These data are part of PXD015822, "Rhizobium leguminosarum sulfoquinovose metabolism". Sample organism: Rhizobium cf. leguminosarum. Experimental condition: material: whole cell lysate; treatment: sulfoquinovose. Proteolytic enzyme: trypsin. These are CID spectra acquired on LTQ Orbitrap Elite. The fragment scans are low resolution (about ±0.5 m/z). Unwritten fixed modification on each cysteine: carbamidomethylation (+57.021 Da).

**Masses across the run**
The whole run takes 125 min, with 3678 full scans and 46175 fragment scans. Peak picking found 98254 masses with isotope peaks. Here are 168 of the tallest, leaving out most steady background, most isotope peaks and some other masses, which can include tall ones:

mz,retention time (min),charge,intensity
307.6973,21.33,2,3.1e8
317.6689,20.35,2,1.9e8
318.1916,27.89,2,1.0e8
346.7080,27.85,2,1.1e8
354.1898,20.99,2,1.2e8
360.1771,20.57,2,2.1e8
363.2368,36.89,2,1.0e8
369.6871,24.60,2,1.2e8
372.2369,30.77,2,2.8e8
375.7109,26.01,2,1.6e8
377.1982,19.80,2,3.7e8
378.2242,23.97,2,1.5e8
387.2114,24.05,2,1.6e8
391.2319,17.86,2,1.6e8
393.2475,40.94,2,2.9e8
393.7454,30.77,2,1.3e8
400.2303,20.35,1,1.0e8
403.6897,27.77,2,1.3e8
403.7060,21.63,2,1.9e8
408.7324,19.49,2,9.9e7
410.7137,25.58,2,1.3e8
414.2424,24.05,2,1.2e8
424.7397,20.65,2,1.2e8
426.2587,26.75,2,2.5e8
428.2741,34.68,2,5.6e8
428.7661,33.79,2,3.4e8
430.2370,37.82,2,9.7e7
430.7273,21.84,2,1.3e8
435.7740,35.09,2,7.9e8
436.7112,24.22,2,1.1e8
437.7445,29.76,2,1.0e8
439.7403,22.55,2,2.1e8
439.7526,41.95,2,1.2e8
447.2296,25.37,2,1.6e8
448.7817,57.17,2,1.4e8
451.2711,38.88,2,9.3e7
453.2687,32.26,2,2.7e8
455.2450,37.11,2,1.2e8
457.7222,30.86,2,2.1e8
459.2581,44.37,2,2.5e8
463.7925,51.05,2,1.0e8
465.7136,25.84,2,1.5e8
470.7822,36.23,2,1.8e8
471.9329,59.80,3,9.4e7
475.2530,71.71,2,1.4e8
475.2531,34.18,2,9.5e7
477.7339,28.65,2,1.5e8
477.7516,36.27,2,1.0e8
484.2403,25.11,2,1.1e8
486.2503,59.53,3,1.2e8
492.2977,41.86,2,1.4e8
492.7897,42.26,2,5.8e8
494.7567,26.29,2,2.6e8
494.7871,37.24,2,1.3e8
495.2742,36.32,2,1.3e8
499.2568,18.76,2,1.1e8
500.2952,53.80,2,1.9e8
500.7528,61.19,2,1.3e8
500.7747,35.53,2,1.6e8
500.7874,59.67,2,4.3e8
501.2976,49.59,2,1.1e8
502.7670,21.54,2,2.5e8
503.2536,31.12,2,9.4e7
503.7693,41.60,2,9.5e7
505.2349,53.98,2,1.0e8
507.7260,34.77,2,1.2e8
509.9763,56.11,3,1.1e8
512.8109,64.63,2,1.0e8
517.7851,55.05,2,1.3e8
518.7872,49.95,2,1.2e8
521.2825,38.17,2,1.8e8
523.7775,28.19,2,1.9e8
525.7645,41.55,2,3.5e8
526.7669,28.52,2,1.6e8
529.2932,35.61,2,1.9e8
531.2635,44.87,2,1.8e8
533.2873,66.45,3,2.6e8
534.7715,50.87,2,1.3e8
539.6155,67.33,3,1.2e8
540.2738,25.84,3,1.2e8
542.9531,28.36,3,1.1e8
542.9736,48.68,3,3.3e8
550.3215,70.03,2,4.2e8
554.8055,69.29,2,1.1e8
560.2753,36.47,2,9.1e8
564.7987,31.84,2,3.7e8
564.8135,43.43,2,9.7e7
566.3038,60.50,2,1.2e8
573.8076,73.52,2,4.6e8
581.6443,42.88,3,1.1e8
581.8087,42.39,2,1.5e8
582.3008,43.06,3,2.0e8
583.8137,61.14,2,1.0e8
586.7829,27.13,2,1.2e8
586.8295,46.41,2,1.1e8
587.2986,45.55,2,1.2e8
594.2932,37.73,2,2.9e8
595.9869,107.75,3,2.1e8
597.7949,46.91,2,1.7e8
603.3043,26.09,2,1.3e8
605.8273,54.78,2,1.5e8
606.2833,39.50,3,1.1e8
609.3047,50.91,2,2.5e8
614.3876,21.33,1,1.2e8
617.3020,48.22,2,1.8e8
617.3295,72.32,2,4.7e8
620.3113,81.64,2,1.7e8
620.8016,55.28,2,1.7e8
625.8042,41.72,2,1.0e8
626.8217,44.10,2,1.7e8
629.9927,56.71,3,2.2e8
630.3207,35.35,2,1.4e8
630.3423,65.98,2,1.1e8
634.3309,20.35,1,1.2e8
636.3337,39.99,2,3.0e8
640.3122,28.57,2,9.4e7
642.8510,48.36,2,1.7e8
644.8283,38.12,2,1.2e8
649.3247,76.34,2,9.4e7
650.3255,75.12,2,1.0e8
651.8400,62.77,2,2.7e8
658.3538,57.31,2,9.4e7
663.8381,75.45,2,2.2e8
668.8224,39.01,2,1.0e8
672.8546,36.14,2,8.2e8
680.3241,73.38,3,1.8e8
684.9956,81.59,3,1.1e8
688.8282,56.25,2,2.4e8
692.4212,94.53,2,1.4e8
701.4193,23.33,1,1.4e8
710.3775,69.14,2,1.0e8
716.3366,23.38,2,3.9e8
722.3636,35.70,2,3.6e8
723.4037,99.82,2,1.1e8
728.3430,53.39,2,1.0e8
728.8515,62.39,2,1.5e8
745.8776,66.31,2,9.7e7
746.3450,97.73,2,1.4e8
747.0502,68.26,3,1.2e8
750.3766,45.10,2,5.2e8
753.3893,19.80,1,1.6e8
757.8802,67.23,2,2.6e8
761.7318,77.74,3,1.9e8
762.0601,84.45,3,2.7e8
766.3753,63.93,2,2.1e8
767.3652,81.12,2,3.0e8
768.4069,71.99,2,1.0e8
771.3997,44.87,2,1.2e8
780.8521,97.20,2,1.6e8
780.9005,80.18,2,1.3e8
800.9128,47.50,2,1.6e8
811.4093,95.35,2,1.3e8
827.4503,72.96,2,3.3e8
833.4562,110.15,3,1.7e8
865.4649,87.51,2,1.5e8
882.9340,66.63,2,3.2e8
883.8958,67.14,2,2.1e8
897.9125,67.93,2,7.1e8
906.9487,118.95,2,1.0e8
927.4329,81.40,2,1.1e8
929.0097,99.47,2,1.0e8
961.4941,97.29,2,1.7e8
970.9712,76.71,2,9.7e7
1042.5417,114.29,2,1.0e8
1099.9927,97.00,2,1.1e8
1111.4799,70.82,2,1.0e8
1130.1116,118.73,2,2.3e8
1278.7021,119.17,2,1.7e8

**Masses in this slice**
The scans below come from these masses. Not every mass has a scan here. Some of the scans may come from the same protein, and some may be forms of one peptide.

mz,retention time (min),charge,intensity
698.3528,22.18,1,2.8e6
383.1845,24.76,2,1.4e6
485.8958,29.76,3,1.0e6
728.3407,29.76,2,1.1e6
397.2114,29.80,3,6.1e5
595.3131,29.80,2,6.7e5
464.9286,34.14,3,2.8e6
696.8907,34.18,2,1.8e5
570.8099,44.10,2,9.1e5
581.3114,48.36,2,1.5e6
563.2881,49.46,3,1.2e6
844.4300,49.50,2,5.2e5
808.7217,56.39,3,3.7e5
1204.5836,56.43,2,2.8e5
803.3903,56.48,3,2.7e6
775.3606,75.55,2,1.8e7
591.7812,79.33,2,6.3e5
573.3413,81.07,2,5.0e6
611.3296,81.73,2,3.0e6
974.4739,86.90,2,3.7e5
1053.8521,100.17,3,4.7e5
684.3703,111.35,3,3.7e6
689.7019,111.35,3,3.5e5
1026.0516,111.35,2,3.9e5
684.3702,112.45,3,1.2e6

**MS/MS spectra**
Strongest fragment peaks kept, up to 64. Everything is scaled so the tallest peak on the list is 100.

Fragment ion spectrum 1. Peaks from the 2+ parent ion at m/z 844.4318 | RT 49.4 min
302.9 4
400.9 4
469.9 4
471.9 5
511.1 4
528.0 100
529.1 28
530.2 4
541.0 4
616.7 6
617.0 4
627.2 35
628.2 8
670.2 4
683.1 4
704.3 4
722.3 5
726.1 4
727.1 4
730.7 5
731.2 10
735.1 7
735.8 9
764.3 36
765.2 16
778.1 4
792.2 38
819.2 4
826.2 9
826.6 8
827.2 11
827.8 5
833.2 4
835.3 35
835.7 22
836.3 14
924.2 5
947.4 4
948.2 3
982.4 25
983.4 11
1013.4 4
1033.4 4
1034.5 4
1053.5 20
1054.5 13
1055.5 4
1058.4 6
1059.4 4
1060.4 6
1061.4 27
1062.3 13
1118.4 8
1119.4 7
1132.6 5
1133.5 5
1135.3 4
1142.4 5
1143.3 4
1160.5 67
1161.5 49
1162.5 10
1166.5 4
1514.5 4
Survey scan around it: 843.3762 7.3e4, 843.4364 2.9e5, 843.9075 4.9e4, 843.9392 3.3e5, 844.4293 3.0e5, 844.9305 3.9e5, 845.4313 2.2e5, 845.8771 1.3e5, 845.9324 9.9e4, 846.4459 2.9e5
Interpretation: FASESLAFAHVPQQR
How sure: 99%
From: beta-mannosidase (EHI47_09000, A0A444I5T4, Rhizobium leguminosarum)
Ion assignments:
511.1 → y4-NH3
528.0 → y4
529.1 → y4 iso1
627.2 → y5
628.2 → y5 iso1
735.8 → y13^2+
764.3 → y6
765.2 → y6 iso1
924.2 → b9
982.4 → y8
983.4 → y8 iso1
1033.4 → a10
1053.5 → y9
1054.5 → y9 iso1
1061.4 → b10
1062.3 → b10 iso1
1142.4 → b11-H2O
1143.3 → b11-H2O iso1
1160.5 → b11
1161.5 → b11 iso1
1166.5 → y10

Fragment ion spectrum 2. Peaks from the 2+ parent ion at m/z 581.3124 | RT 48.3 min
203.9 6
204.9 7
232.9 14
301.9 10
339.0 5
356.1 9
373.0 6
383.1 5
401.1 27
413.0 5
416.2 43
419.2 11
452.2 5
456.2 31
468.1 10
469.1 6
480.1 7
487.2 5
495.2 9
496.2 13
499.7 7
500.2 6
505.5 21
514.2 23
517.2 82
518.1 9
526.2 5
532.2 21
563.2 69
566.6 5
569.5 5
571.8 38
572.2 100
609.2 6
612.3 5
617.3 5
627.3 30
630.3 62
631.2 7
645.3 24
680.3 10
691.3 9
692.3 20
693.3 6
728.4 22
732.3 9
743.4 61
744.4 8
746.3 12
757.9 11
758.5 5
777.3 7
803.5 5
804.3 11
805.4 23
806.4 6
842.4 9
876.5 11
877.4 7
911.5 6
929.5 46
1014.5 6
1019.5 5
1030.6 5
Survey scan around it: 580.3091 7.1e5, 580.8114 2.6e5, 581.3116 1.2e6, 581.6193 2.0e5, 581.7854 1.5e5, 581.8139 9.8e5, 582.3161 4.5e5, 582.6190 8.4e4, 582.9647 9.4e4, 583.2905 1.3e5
Interpretation: unidentified

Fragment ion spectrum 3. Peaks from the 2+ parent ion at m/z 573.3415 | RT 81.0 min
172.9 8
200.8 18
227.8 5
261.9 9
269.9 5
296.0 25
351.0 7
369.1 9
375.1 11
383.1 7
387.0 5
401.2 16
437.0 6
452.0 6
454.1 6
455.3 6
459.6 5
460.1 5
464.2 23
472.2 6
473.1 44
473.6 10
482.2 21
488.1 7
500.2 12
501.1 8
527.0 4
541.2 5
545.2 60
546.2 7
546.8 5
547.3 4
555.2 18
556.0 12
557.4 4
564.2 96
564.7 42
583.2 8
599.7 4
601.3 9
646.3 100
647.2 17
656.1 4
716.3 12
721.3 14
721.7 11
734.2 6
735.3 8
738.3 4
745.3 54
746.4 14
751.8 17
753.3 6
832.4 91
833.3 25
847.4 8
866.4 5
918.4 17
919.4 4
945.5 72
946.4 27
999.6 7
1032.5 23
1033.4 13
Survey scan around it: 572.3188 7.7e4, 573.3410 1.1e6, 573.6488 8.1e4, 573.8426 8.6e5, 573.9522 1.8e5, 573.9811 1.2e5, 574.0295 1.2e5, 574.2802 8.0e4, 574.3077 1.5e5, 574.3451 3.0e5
Interpretation: LSLSVTGLLDK
How sure: 99%
From: Hydrolase (CUJ84_Chr004201, A0A2K9Z8V4, Rhizobium leguminosarum)
Ion assignments:
172.9 → a2
261.9 → y2
296.0 → b3-H2O
375.1 → y3
383.1 → b4-H2O
401.2 → b4
464.2 → y9-H2O^2+
472.2 → a5
473.1 → y9^2+
482.2 → b5-H2O
488.1 → y4
500.2 → b5
545.2 → y5
546.2 → y5 iso1
564.2 → p-H2O^2+
583.2 → b6-H2O
601.3 → b6
646.3 → y6
647.2 → y6 iso1
745.3 → y7
746.4 → y7 iso1
753.3 → b8-H2O
832.4 → y8
833.3 → y8 iso1
866.4 → b9-H2O
945.5 → y9
946.4 → y9 iso1
999.6 → b10
1032.5 → y10
1033.4 → y10 iso1

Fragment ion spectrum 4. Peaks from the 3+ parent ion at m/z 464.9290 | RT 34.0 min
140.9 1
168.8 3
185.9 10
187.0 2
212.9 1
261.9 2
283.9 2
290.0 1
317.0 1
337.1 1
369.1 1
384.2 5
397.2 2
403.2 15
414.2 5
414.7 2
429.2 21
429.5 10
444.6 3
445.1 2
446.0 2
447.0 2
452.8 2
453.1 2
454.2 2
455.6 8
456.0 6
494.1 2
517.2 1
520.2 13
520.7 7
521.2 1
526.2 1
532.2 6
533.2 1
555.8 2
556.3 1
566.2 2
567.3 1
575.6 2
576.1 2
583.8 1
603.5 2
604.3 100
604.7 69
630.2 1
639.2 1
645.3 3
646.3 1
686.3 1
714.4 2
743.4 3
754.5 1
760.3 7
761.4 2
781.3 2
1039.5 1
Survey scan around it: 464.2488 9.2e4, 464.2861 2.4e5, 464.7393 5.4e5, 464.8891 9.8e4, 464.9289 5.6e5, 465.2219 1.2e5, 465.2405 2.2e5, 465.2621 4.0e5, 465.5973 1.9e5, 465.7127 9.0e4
Interpretation: GKPAPDLFLHAAR
How sure: 99%
From: Hydrolase (CUJ84_Chr004201, A0A2K9Z8V4, Rhizobium leguminosarum)
Ion assignments:
185.9 → b2
283.9 → b6^2+
403.2 → y11^3+
454.2 → y4
520.2 → y9^2+
604.3 → y11^2+

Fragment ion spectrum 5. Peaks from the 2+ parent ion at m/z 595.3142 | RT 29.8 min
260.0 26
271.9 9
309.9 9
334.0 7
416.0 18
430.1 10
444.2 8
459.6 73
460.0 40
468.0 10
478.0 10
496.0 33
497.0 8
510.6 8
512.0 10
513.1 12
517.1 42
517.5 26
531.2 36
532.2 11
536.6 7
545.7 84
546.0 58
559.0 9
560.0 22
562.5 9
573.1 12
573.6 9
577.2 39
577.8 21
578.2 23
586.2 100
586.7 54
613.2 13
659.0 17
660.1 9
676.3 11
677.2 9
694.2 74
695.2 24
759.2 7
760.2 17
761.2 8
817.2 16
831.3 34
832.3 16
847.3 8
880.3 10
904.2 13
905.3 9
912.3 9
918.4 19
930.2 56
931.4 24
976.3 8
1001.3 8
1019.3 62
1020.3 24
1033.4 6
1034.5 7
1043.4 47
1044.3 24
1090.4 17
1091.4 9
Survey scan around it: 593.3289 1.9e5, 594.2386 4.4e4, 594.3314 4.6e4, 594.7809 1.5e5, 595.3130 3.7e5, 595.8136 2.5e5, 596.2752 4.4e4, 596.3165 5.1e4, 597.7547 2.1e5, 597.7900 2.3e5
Interpretation: VGDSHYSAILK
How sure: 99%
From: beta-mannosidase (EHI47_09000, A0A444I5T4, Rhizobium leguminosarum)
Ion assignments:
260.0 → y2
271.9 → b3
416.0 → y7^2+
444.2 → y4
459.6 → y8^2+
468.0 → a5
478.0 → b5-H2O
496.0 → b5
497.0 → b5 iso1
517.1 → y9^2+
531.2 → y5
532.2 → y5 iso1
536.6 → y10-H2O^2+
545.7 → y10^2+
586.2 → p-H2O^2+
659.0 → b6
660.1 → b6 iso1
676.3 → y6-H2O
694.2 → y6
695.2 → y6 iso1
817.2 → b8
831.3 → y7
832.3 → y7 iso1
912.3 → b9-H2O
918.4 → y8
930.2 → b9
931.4 → b9 iso1
1033.4 → y9
1043.4 → b10
1044.3 → b10 iso1
1090.4 → y10
1091.4 → y10 iso1

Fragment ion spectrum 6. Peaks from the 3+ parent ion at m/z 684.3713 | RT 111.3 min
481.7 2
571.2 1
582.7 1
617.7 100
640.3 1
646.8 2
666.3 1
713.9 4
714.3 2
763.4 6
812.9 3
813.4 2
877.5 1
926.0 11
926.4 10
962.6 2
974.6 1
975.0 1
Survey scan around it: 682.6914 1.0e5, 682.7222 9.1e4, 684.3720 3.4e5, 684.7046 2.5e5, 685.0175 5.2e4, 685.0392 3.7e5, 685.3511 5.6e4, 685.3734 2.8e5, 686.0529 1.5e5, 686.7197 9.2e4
Interpretation: LSPEVVFDAMPDLIHLVR
How sure: 90%
From: Hydrolase (CUJ84_Chr004201, A0A2K9Z8V4, Rhizobium leguminosarum)
Ion assignments:
481.7 → y8^2+
617.7 → y16^3+
646.8 → y17^3+
713.9 → y12^2+
763.4 → y13^2+
812.9 → y14^2+
926.0 → y16^2+

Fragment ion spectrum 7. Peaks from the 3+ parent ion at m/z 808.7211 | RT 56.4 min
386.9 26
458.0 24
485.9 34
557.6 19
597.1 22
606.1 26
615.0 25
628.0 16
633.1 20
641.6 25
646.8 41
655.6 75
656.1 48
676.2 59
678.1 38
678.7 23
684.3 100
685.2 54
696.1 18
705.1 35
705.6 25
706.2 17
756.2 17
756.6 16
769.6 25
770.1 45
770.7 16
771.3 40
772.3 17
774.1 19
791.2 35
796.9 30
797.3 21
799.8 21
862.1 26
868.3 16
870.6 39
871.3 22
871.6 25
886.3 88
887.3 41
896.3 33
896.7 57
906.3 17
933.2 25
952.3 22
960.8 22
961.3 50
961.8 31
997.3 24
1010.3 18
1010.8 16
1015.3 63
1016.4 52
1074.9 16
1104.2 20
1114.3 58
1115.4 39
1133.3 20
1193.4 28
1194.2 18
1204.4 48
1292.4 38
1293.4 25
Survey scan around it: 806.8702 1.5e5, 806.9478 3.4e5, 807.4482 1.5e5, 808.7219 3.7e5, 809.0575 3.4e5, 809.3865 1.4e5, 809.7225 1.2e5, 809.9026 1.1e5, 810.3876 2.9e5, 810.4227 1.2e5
Interpretation: EM[Oxidation]QVEPAHCLVVEDSPAGVAAAK
How sure: 99%
From: Hydrolase (CUJ84_Chr004201, A0A2K9Z8V4, Rhizobium leguminosarum)
Ion assignments:
557.6 → y12^2+
606.1 → b10^2+
615.0 → b5-H2O
633.1 → b5
646.8 → b11-H2O^2+
655.6 → b11^2+
684.3 → y8
685.2 → y8 iso1
705.1 → b12^2+
770.1 → b13^2+
771.3 → y9
772.3 → y9 iso1
868.3 → y10-H2O
870.6 → b15^2+
886.3 → y10
887.3 → y10 iso1
896.7 → y18^2+
961.3 → y19^2+
997.3 → y11-H2O
1010.3 → y20^2+
1015.3 → y11
1074.9 → y21^2+
1114.3 → y12
1115.4 → y12 iso1
1193.4 → b10-H2O

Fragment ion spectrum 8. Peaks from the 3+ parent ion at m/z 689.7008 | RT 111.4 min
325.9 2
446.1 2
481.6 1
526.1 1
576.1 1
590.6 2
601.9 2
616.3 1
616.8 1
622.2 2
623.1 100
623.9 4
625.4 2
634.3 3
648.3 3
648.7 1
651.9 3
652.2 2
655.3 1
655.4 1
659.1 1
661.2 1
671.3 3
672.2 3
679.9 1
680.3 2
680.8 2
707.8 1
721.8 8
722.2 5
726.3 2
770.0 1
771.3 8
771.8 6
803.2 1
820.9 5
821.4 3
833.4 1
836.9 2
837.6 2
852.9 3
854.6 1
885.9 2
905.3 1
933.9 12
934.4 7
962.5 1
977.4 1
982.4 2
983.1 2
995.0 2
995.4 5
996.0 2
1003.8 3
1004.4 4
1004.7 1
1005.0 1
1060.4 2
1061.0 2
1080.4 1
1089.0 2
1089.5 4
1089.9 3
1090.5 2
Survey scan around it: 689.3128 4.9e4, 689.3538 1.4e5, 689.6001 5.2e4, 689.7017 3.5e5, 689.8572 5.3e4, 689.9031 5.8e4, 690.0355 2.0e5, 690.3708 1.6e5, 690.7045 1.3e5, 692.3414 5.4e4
Relative to scan 6, this peptide measures about 15.99 Da heavier. Shifted by that mass, divided by the ion's charge: scan 6's y12^2+ to 722.2, y13^2+ to 771.3, y14^2+ to 820.9, y16^2+ to 933.9, y16^3+ to 623.1.
Interpretation: LSPEVVFDAM[Oxidation]PDLIHLVR
How sure: 90%
From: Hydrolase (CUJ84_Chr004201, A0A2K9Z8V4, Rhizobium leguminosarum)
Ion assignments:
601.9 → b11^2+
623.1 → y16^3+
648.3 → y11^2+
722.2 → y12^2+
771.3 → y13^2+
820.9 → y14^2+
933.9 → y16^2+

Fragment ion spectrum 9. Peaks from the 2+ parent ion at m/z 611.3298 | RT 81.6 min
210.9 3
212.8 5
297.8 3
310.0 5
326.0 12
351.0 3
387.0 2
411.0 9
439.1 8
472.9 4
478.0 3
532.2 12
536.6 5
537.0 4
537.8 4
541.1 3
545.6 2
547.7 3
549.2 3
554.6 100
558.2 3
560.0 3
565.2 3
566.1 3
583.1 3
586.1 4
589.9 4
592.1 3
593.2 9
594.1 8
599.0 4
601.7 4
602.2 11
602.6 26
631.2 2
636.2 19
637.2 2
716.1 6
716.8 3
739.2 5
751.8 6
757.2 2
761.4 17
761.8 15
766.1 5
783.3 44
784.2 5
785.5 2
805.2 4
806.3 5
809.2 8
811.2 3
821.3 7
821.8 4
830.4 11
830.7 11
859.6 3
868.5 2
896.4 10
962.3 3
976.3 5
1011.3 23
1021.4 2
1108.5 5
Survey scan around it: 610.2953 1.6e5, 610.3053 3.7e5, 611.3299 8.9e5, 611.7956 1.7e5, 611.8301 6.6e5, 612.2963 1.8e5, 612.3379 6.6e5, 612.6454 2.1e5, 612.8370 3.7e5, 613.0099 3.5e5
Interpretation: LPDIFSATMVK
How sure: 99%
From: Hydrolase (CUJ84_Chr004201, A0A2K9Z8V4, Rhizobium leguminosarum)
Ion assignments:
326.0 → b3
411.0 → a4
439.1 → b4
478.0 → y4
532.2 → y5-NH3
549.2 → y5
554.6 → y10^2+
558.2 → a5
586.1 → b5
602.2 → p-H2O^2+
636.2 → y6
637.2 → y6 iso1
783.3 → y7
784.2 → y7 iso1
896.4 → y8
976.3 → b9
1011.3 → y9
1108.5 → y10

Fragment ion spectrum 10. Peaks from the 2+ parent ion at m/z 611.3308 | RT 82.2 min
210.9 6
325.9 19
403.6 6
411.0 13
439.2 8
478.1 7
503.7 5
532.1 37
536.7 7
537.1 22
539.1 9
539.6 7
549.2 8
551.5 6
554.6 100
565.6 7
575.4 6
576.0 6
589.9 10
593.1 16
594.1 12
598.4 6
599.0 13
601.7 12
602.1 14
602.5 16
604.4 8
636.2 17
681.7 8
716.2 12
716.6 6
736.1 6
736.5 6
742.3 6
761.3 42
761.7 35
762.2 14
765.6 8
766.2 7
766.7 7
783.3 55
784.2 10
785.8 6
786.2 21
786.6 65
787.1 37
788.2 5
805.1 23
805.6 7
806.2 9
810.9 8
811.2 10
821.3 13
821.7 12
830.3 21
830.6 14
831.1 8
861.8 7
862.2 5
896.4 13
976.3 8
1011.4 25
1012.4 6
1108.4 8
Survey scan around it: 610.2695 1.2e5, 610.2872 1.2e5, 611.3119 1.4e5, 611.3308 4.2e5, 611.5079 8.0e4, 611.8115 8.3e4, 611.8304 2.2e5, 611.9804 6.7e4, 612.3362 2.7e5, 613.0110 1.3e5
Same precursor as scan 9. Shared peaks include that scan's y4, y5, y6, y7, y8, y9, y10 and y10^2+.
Interpretation: LPDIFSATMVK
How sure: 99%
From: Hydrolase (CUJ84_Chr004201, A0A2K9Z8V4, Rhizobium leguminosarum)
Ion assignments:
210.9 → b2
325.9 → b3
439.2 → b4
478.1 → y4
549.2 → y5
554.6 → y10^2+
602.5 → p-H2O^2+
636.2 → y6
766.2 → y7-NH3
783.3 → y7
784.2 → y7 iso1
896.4 → y8
976.3 → b9
1011.4 → y9
1012.4 → y9 iso1
1108.4 → y10

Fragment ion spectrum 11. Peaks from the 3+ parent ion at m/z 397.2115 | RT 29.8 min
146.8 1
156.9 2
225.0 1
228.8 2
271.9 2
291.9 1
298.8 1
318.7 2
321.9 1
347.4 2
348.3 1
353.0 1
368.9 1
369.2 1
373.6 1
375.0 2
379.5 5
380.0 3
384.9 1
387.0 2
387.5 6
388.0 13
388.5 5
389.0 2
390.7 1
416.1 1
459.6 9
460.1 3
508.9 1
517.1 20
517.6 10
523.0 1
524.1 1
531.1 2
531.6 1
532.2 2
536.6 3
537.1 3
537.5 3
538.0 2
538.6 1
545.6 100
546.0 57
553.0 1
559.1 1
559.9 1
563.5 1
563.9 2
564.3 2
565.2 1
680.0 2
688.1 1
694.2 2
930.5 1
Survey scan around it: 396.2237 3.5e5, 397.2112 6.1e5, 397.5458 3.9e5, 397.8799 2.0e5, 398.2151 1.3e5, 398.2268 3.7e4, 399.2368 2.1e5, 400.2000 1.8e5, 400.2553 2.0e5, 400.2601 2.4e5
Same neutral mass as scan 5, in a different charge state and at about the same time. Recurring here: that scan's y5, y6, y8^2+, y9^2+ and y10^2+.
Interpretation: VGDSHYSAILK
How sure: 99%
From: beta-mannosidase (EHI47_09000, A0A444I5T4, Rhizobium leguminosarum)
Ion assignments:
156.9 → b2
347.4 → y6^2+
459.6 → y8^2+
517.1 → y9^2+
531.1 → y5
536.6 → y10-H2O^2+
545.6 → y10^2+
694.2 → y6

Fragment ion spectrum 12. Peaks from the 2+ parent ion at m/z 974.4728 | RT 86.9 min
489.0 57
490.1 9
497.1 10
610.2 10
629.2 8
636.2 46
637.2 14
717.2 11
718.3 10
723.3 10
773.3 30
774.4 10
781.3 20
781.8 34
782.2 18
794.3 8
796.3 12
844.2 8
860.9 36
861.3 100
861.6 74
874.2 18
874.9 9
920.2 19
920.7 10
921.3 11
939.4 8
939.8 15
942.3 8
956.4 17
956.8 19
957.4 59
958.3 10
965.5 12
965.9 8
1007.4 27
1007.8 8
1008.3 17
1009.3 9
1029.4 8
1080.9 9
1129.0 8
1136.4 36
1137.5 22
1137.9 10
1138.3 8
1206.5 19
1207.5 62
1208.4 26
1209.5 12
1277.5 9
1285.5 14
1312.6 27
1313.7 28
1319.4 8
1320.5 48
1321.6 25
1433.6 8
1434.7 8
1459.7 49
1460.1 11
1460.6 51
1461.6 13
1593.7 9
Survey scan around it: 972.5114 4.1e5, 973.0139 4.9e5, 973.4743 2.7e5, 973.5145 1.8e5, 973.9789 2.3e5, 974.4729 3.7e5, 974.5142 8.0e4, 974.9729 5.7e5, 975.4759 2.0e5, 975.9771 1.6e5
Interpretation: SLADGAILAESFHFPCGR
How sure: 50%
Could also be: SLADGALLAESFHFPCGR, probability 50%
Mass alone cannot separate the I and L versions.
From: beta-mannosidase (EHI47_09000, A0A444I5T4, Rhizobium leguminosarum)
Ion assignments (first sequence):
489.0 → y4
490.1 → y4 iso1
497.1 → b6-H2O
610.2 → b7-H2O
636.2 → y5
637.2 → y5 iso1
717.2 → y12^2+
723.3 → b8-H2O
773.3 → y6
774.4 → y6 iso1
781.8 → y14^2+
794.3 → b9-H2O
874.2 → y16^2+
920.2 → y7
965.5 → p-H2O^2+
1007.4 → y8
1136.4 → y9
1137.5 → y9 iso1
1207.5 → y10
1208.4 → y10 iso1
1312.6 → b13
1313.7 → b13 iso1
1320.5 → y11
1321.6 → y11 iso1
1433.6 → y12
1434.7 → y12 iso1
1459.7 → b14

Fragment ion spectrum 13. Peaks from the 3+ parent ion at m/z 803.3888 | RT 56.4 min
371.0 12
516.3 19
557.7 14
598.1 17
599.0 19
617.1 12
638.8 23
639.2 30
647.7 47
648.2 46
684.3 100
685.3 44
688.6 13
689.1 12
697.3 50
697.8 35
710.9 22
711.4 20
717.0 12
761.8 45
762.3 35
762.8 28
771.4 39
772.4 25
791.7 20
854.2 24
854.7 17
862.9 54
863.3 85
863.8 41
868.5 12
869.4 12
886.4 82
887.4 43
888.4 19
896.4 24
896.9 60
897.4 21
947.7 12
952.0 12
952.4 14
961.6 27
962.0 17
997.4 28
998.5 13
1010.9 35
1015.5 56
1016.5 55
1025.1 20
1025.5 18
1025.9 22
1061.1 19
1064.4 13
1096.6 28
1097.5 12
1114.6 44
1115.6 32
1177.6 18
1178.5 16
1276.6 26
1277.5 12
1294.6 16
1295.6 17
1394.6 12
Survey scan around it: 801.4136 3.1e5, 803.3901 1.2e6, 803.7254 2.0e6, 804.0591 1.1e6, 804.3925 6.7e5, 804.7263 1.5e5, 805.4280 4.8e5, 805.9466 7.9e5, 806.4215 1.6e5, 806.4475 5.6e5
Compared with scan 7, the neutral mass is about 16.00 Da lighter. Recurring here: scan 7's y8, y9, y10, y11, y12, y12^2+ and y18^2+. Moved by the same mass, divided by the ion's charge: scan 7's b5 to 617.1, b11^2+ to 647.7, b12^2+ to 697.3, b13^2+ to 761.8.
Interpretation: EMQVEPAHCLVVEDSPAGVAAAK
How sure: 90%
From: Hydrolase (CUJ84_Chr004201, A0A2K9Z8V4, Rhizobium leguminosarum)
Ion assignments:
516.3 → y6
557.7 → y12^2+
617.1 → b5
638.8 → b11-H2O^2+
647.7 → b11^2+
684.3 → y8
685.3 → y8 iso1
697.3 → b12^2+
717.0 → y21^3+
761.8 → b13^2+
771.4 → y9
772.4 → y9 iso1
863.3 → b15^2+
869.4 → y10-NH3
886.4 → y10
887.4 → y10 iso1
896.9 → y18^2+
952.0 → y19-H2O^2+
997.4 → y11-H2O
998.5 → y11-H2O iso1
1010.9 → y20^2+
1015.5 → y11
1025.1 → b19^2+
1064.4 → b9-H2O
1114.6 → y12
1115.6 → y12 iso1
1276.6 → b11-H2O
1277.5 → b11-H2O iso1
1294.6 → b11

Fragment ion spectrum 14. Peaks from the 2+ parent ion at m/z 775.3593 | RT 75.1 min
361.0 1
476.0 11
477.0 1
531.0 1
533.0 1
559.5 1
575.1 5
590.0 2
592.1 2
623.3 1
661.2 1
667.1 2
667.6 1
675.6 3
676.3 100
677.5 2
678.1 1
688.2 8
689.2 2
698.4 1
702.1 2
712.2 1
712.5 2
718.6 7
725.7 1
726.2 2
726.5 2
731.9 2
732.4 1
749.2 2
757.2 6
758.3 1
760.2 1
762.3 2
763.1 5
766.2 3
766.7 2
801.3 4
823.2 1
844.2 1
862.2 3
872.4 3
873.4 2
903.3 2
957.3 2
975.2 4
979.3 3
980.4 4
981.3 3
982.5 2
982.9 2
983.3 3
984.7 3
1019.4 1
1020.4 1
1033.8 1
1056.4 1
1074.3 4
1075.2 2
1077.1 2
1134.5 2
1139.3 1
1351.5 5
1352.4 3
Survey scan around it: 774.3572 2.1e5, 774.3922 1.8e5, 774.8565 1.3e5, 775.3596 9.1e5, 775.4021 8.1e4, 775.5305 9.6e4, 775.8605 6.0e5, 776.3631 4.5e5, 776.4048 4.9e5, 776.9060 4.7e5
Interpretation: GADGDDFALIVN[Deamidated]GER
How sure: 50%
Could also be: GADGDDFALLVN[Deamidated]GER, probability 50%
Mass alone cannot separate the I and L versions.
From: beta-mannosidase (EHI47_09000, A0A444I5T4, Rhizobium leguminosarum)
Ion assignments (first sequence):
476.0 → y4
477.0 → y4 iso1
575.1 → y5
688.2 → y6
689.2 → y6 iso1
749.2 → b8
766.2 → p-H2O^2+
801.3 → y7
862.2 → b9
872.4 → y8
873.4 → y8 iso1
975.2 → b10
1074.3 → b11
1075.2 → b11 iso1

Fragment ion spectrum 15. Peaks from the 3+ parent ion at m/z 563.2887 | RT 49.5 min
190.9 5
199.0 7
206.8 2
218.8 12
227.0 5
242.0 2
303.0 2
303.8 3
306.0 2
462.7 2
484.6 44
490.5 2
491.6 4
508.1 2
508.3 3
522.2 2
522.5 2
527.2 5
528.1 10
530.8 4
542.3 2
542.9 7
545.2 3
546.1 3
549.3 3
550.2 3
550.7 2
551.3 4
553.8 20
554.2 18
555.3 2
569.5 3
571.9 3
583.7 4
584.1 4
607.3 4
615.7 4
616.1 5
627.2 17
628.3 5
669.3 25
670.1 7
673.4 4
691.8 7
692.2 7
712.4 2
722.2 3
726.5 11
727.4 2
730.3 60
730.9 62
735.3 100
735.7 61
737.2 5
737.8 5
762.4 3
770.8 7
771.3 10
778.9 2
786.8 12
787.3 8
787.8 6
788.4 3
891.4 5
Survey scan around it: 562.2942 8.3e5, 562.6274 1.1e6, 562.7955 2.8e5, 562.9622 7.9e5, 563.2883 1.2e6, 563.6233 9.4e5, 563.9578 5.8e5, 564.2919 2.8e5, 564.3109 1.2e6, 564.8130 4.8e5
Interpretation: FASESLAFAHVPQQR
How sure: 99%
From: beta-mannosidase (EHI47_09000, A0A444I5T4, Rhizobium leguminosarum)
Ion assignments:
218.8 → b2
303.0 → y2
306.0 → b3
491.6 → y8^2+
527.2 → y9^2+
528.1 → y4
583.7 → y10^2+
627.2 → y5 or y11^2+
691.8 → y12^2+
726.5 → y13-H2O^2+
735.3 → y13^2+
771.3 → y14^2+

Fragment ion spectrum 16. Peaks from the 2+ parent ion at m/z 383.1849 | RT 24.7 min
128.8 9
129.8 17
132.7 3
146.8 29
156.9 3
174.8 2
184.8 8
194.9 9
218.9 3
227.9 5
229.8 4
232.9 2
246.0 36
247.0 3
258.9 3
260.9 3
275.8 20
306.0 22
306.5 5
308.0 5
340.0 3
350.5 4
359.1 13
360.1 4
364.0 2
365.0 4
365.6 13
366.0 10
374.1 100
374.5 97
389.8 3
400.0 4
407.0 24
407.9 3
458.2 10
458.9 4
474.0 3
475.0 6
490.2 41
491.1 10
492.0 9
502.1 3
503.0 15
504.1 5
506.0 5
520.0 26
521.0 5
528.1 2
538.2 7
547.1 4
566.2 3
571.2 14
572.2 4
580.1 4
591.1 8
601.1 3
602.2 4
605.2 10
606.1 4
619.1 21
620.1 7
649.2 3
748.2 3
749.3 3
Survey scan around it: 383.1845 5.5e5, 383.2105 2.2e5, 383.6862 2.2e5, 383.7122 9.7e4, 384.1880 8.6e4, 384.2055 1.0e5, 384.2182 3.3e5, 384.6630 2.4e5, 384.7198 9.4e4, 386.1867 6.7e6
Interpretation: no confident match

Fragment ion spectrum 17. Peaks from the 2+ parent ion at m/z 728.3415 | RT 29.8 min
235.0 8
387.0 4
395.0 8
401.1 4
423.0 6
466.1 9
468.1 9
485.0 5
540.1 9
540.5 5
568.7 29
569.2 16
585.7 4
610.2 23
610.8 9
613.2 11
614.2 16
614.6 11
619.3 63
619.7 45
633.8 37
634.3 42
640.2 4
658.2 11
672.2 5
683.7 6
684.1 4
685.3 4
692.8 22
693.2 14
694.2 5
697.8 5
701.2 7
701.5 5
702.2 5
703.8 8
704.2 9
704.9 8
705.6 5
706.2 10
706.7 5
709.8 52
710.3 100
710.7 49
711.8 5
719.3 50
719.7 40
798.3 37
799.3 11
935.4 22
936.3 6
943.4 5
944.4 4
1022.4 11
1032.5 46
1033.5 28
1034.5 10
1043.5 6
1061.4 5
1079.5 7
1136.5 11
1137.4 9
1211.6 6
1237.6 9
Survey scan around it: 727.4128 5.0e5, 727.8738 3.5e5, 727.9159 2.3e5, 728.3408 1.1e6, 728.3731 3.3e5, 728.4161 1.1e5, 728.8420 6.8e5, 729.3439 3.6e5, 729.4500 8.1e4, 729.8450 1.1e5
Interpretation: AFTGGSHANFAGYR
How sure: 99%
From: Hydrolase (CUJ84_Chr004201, A0A2K9Z8V4, Rhizobium leguminosarum)
Ion assignments:
395.0 → y3
466.1 → y4
468.1 → y8^2+
540.1 → y10^2+
568.7 → y11^2+
613.2 → y5
619.3 → y12^2+
640.2 → b7-H2O
658.2 → b7
692.8 → y13^2+
701.2 → a8
710.3 → y6-NH3
719.3 → p-H2O^2+
798.3 → y7
799.3 → y7 iso1
935.4 → y8
936.3 → y8 iso1
1022.4 → y9
1043.5 → b11-H2O
1079.5 → y10
1136.5 → y11
1137.4 → y11 iso1
1237.6 → y12

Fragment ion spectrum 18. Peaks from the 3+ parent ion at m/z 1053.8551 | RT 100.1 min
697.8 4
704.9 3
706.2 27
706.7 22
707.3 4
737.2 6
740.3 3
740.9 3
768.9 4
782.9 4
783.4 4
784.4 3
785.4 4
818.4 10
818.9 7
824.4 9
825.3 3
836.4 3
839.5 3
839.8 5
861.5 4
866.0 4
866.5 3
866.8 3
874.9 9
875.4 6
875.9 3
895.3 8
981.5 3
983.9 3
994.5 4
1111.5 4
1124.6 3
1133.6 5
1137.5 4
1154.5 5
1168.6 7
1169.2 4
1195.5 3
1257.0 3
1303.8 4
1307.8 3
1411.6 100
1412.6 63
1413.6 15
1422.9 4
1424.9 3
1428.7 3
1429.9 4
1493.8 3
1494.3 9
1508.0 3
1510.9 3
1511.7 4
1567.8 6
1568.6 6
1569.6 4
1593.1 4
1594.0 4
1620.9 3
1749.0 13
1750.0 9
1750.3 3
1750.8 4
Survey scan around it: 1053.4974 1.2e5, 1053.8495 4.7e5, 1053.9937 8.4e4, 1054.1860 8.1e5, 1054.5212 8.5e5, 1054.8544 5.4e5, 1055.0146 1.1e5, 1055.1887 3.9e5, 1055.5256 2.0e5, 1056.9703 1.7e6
Interpretation: TELKPIEGIAAAIDGLGVPCCVASSSQMER
How sure: 90%
From: Hydrolase (CUJ84_Chr004201, A0A2K9Z8V4, Rhizobium leguminosarum)
Ion assignments:
706.2 → y12^2+
783.4 → a7
824.4 → y7
825.3 → y7 iso1
874.9 → b18^2+
895.3 → y8
981.5 → b9
994.5 → y9
1154.5 → y10
1168.6 → b23^2+
1307.8 → b13
1411.6 → y12
1412.6 → y12 iso1
1422.9 → b14
1428.7 → b28^2+
1567.8 → y14
1568.6 → y14 iso1
1749.0 → b18
1750.0 → b18 iso1

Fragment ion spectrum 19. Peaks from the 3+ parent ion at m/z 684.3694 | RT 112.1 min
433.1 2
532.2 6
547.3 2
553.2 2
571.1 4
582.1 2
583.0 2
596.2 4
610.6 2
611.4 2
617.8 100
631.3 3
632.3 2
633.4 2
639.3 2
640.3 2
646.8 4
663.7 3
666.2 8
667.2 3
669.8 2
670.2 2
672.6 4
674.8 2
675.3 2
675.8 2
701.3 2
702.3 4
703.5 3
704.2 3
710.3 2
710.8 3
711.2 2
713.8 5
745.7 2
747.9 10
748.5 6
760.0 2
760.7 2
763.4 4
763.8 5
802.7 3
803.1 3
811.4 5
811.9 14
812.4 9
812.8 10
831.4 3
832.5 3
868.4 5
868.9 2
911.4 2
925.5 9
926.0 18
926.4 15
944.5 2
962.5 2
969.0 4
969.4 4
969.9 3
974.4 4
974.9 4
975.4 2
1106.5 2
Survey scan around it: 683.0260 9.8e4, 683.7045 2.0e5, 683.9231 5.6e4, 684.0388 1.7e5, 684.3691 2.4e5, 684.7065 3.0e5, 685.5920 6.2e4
Same precursor as scan 6. Shared peaks include scan 6's y12^2+, y13^2+, y16^2+ and y16^3+.
Interpretation: LSPEVVFDAMPDLIHLVR
How sure: 90%
From: Hydrolase (CUJ84_Chr004201, A0A2K9Z8V4, Rhizobium leguminosarum)
Ion assignments:
583.0 → y10^2+
617.8 → y16^3+
640.3 → y11^2+
713.8 → y12^2+
763.4 → y13^2+
926.0 → y16^2+

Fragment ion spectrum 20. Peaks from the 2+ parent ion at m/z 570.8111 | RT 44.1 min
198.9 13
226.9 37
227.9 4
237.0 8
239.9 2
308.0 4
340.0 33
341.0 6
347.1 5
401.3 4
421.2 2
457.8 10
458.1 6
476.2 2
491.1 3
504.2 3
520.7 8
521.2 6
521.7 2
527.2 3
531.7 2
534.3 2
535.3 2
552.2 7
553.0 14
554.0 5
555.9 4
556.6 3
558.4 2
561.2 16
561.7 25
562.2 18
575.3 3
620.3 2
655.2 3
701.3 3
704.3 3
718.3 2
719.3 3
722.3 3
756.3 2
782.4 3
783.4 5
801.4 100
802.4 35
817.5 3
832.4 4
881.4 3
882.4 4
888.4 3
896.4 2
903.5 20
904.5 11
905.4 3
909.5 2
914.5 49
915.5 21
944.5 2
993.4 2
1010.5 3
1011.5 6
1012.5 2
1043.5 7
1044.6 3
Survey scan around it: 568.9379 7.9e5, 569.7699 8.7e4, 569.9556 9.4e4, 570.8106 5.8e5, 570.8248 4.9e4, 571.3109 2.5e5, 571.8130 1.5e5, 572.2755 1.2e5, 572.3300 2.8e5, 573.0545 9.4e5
Interpretation: PELPEVETVK
How sure: 99%
From: Formamidopyrimidine-DNA glycosylase (mutM, B5ZYK9, Rhizobium leguminosarum)
Ion assignments:
198.9 → a2
226.9 → b2
340.0 → b3
347.1 → y3
457.8 → y8^2+
476.2 → y4
561.7 → p-H2O^2+
575.3 → y5
704.3 → y6
783.4 → y7-H2O
801.4 → y7
802.4 → y7 iso1
896.4 → y8-H2O
914.5 → y8
915.5 → y8 iso1
1043.5 → y9
1044.6 → y9 iso1

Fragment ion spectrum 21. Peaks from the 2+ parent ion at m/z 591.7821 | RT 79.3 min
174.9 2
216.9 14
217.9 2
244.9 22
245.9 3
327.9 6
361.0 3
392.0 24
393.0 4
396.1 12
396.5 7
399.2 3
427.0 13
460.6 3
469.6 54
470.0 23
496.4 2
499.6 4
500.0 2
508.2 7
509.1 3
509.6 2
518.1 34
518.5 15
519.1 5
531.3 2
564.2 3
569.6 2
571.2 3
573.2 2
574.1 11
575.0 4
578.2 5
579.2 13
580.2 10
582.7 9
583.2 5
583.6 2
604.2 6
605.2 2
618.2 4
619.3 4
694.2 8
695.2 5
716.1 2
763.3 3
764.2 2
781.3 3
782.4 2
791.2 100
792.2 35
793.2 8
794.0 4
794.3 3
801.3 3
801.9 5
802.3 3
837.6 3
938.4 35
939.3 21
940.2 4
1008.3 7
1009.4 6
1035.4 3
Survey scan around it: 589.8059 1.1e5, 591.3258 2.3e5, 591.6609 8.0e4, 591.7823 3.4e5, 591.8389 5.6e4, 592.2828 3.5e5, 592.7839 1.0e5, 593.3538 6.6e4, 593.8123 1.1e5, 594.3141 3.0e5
Interpretation: FPFPDAFADR
How sure: 99%
From: Formamidopyrimidine-DNA glycosylase (mutM, B5ZYK9, Rhizobium leguminosarum)
Ion assignments:
174.9 → y1
244.9 → b2
361.0 → y3
392.0 → b3
393.0 → b3 iso1
396.1 → y7^2+
469.6 → y8^2+
508.2 → y4
509.1 → y4 iso1
518.1 → y9^2+
579.2 → y5
582.7 → p-H2O^2+
604.2 → b5
605.2 → b5 iso1
694.2 → y6
791.2 → y7
792.2 → y7 iso1
938.4 → y8
939.3 → y8 iso1
1008.3 → b9
1035.4 → y9

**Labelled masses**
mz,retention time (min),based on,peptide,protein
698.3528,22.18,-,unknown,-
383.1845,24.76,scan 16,unknown,-
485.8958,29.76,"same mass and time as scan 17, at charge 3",AFTGGSHANFAGYR,Hydrolase (A0A2K9Z8V4)
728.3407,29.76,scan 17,AFTGGSHANFAGYR,Hydrolase (A0A2K9Z8V4)
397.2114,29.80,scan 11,VGDSHYSAILK,beta-mannosidase (A0A444I5T4)
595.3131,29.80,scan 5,VGDSHYSAILK,beta-mannosidase (A0A444I5T4)
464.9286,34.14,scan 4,GKPAPDLFLHAAR,Hydrolase (A0A2K9Z8V4)
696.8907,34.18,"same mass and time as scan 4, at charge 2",GKPAPDLFLHAAR,Hydrolase (A0A2K9Z8V4)
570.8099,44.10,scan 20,PELPEVETVK,mutM
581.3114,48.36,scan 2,unknown,-
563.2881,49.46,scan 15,FASESLAFAHVPQQR,beta-mannosidase (A0A444I5T4)
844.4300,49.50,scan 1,FASESLAFAHVPQQR,beta-mannosidase (A0A444I5T4)
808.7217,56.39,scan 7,EM[Oxidation]QVEPAHCLVVEDSPAGVAAAK,Hydrolase (A0A2K9Z8V4)
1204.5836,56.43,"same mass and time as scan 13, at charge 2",EMQVEPAHCLVVEDSPAGVAAAK,Hydrolase (A0A2K9Z8V4)
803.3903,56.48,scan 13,EMQVEPAHCLVVEDSPAGVAAAK,Hydrolase (A0A2K9Z8V4)
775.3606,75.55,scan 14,GADGDDFALIVN[Deamidated]GER (I or L uncertain),beta-mannosidase (A0A444I5T4)
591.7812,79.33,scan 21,FPFPDAFADR,mutM
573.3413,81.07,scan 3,LSLSVTGLLDK,Hydrolase (A0A2K9Z8V4)
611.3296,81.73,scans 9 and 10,LPDIFSATMVK,Hydrolase (A0A2K9Z8V4)
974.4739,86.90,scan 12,SLADGAILAESFHFPCGR (I or L uncertain),beta-mannosidase (A0A444I5T4)
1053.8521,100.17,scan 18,TELKPIEGIAAAIDGLGVPCCVASSSQMER,Hydrolase (A0A2K9Z8V4)
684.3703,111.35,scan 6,LSPEVVFDAMPDLIHLVR,Hydrolase (A0A2K9Z8V4)
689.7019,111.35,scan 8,LSPEVVFDAM[Oxidation]PDLIHLVR,Hydrolase (A0A2K9Z8V4)
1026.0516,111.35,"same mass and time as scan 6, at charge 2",LSPEVVFDAMPDLIHLVR,Hydrolase (A0A2K9Z8V4)
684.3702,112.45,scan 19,LSPEVVFDAMPDLIHLVR,Hydrolase (A0A2K9Z8V4)

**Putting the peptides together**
- Scans 1, 5, 11, 12, 14 and 15: 4 peptides of beta-mannosidase (EHI47_09000, A0A444I5T4, Rhizobium leguminosarum). These scans cover residues 240-250, 294-308, 495-509 and 721-738 of its 826 residues.
- Scans 3, 4, 6, 7, 8, 9, 10, 13, 17, 18 and 19: 7 peptides of Hydrolase (CUJ84_Chr004201, A0A2K9Z8V4, Rhizobium leguminosarum). These scans cover residues 86-115, 118-139, 141-176, 184-197 and 203-220 of its 229 residues.
- Scans 20 and 21: 2 peptides of Formamidopyrimidine-DNA glycosylase (mutM, B5ZYK9, Rhizobium leguminosarum). These scans cover residues 2-11 and 35-44 of its 301 residues.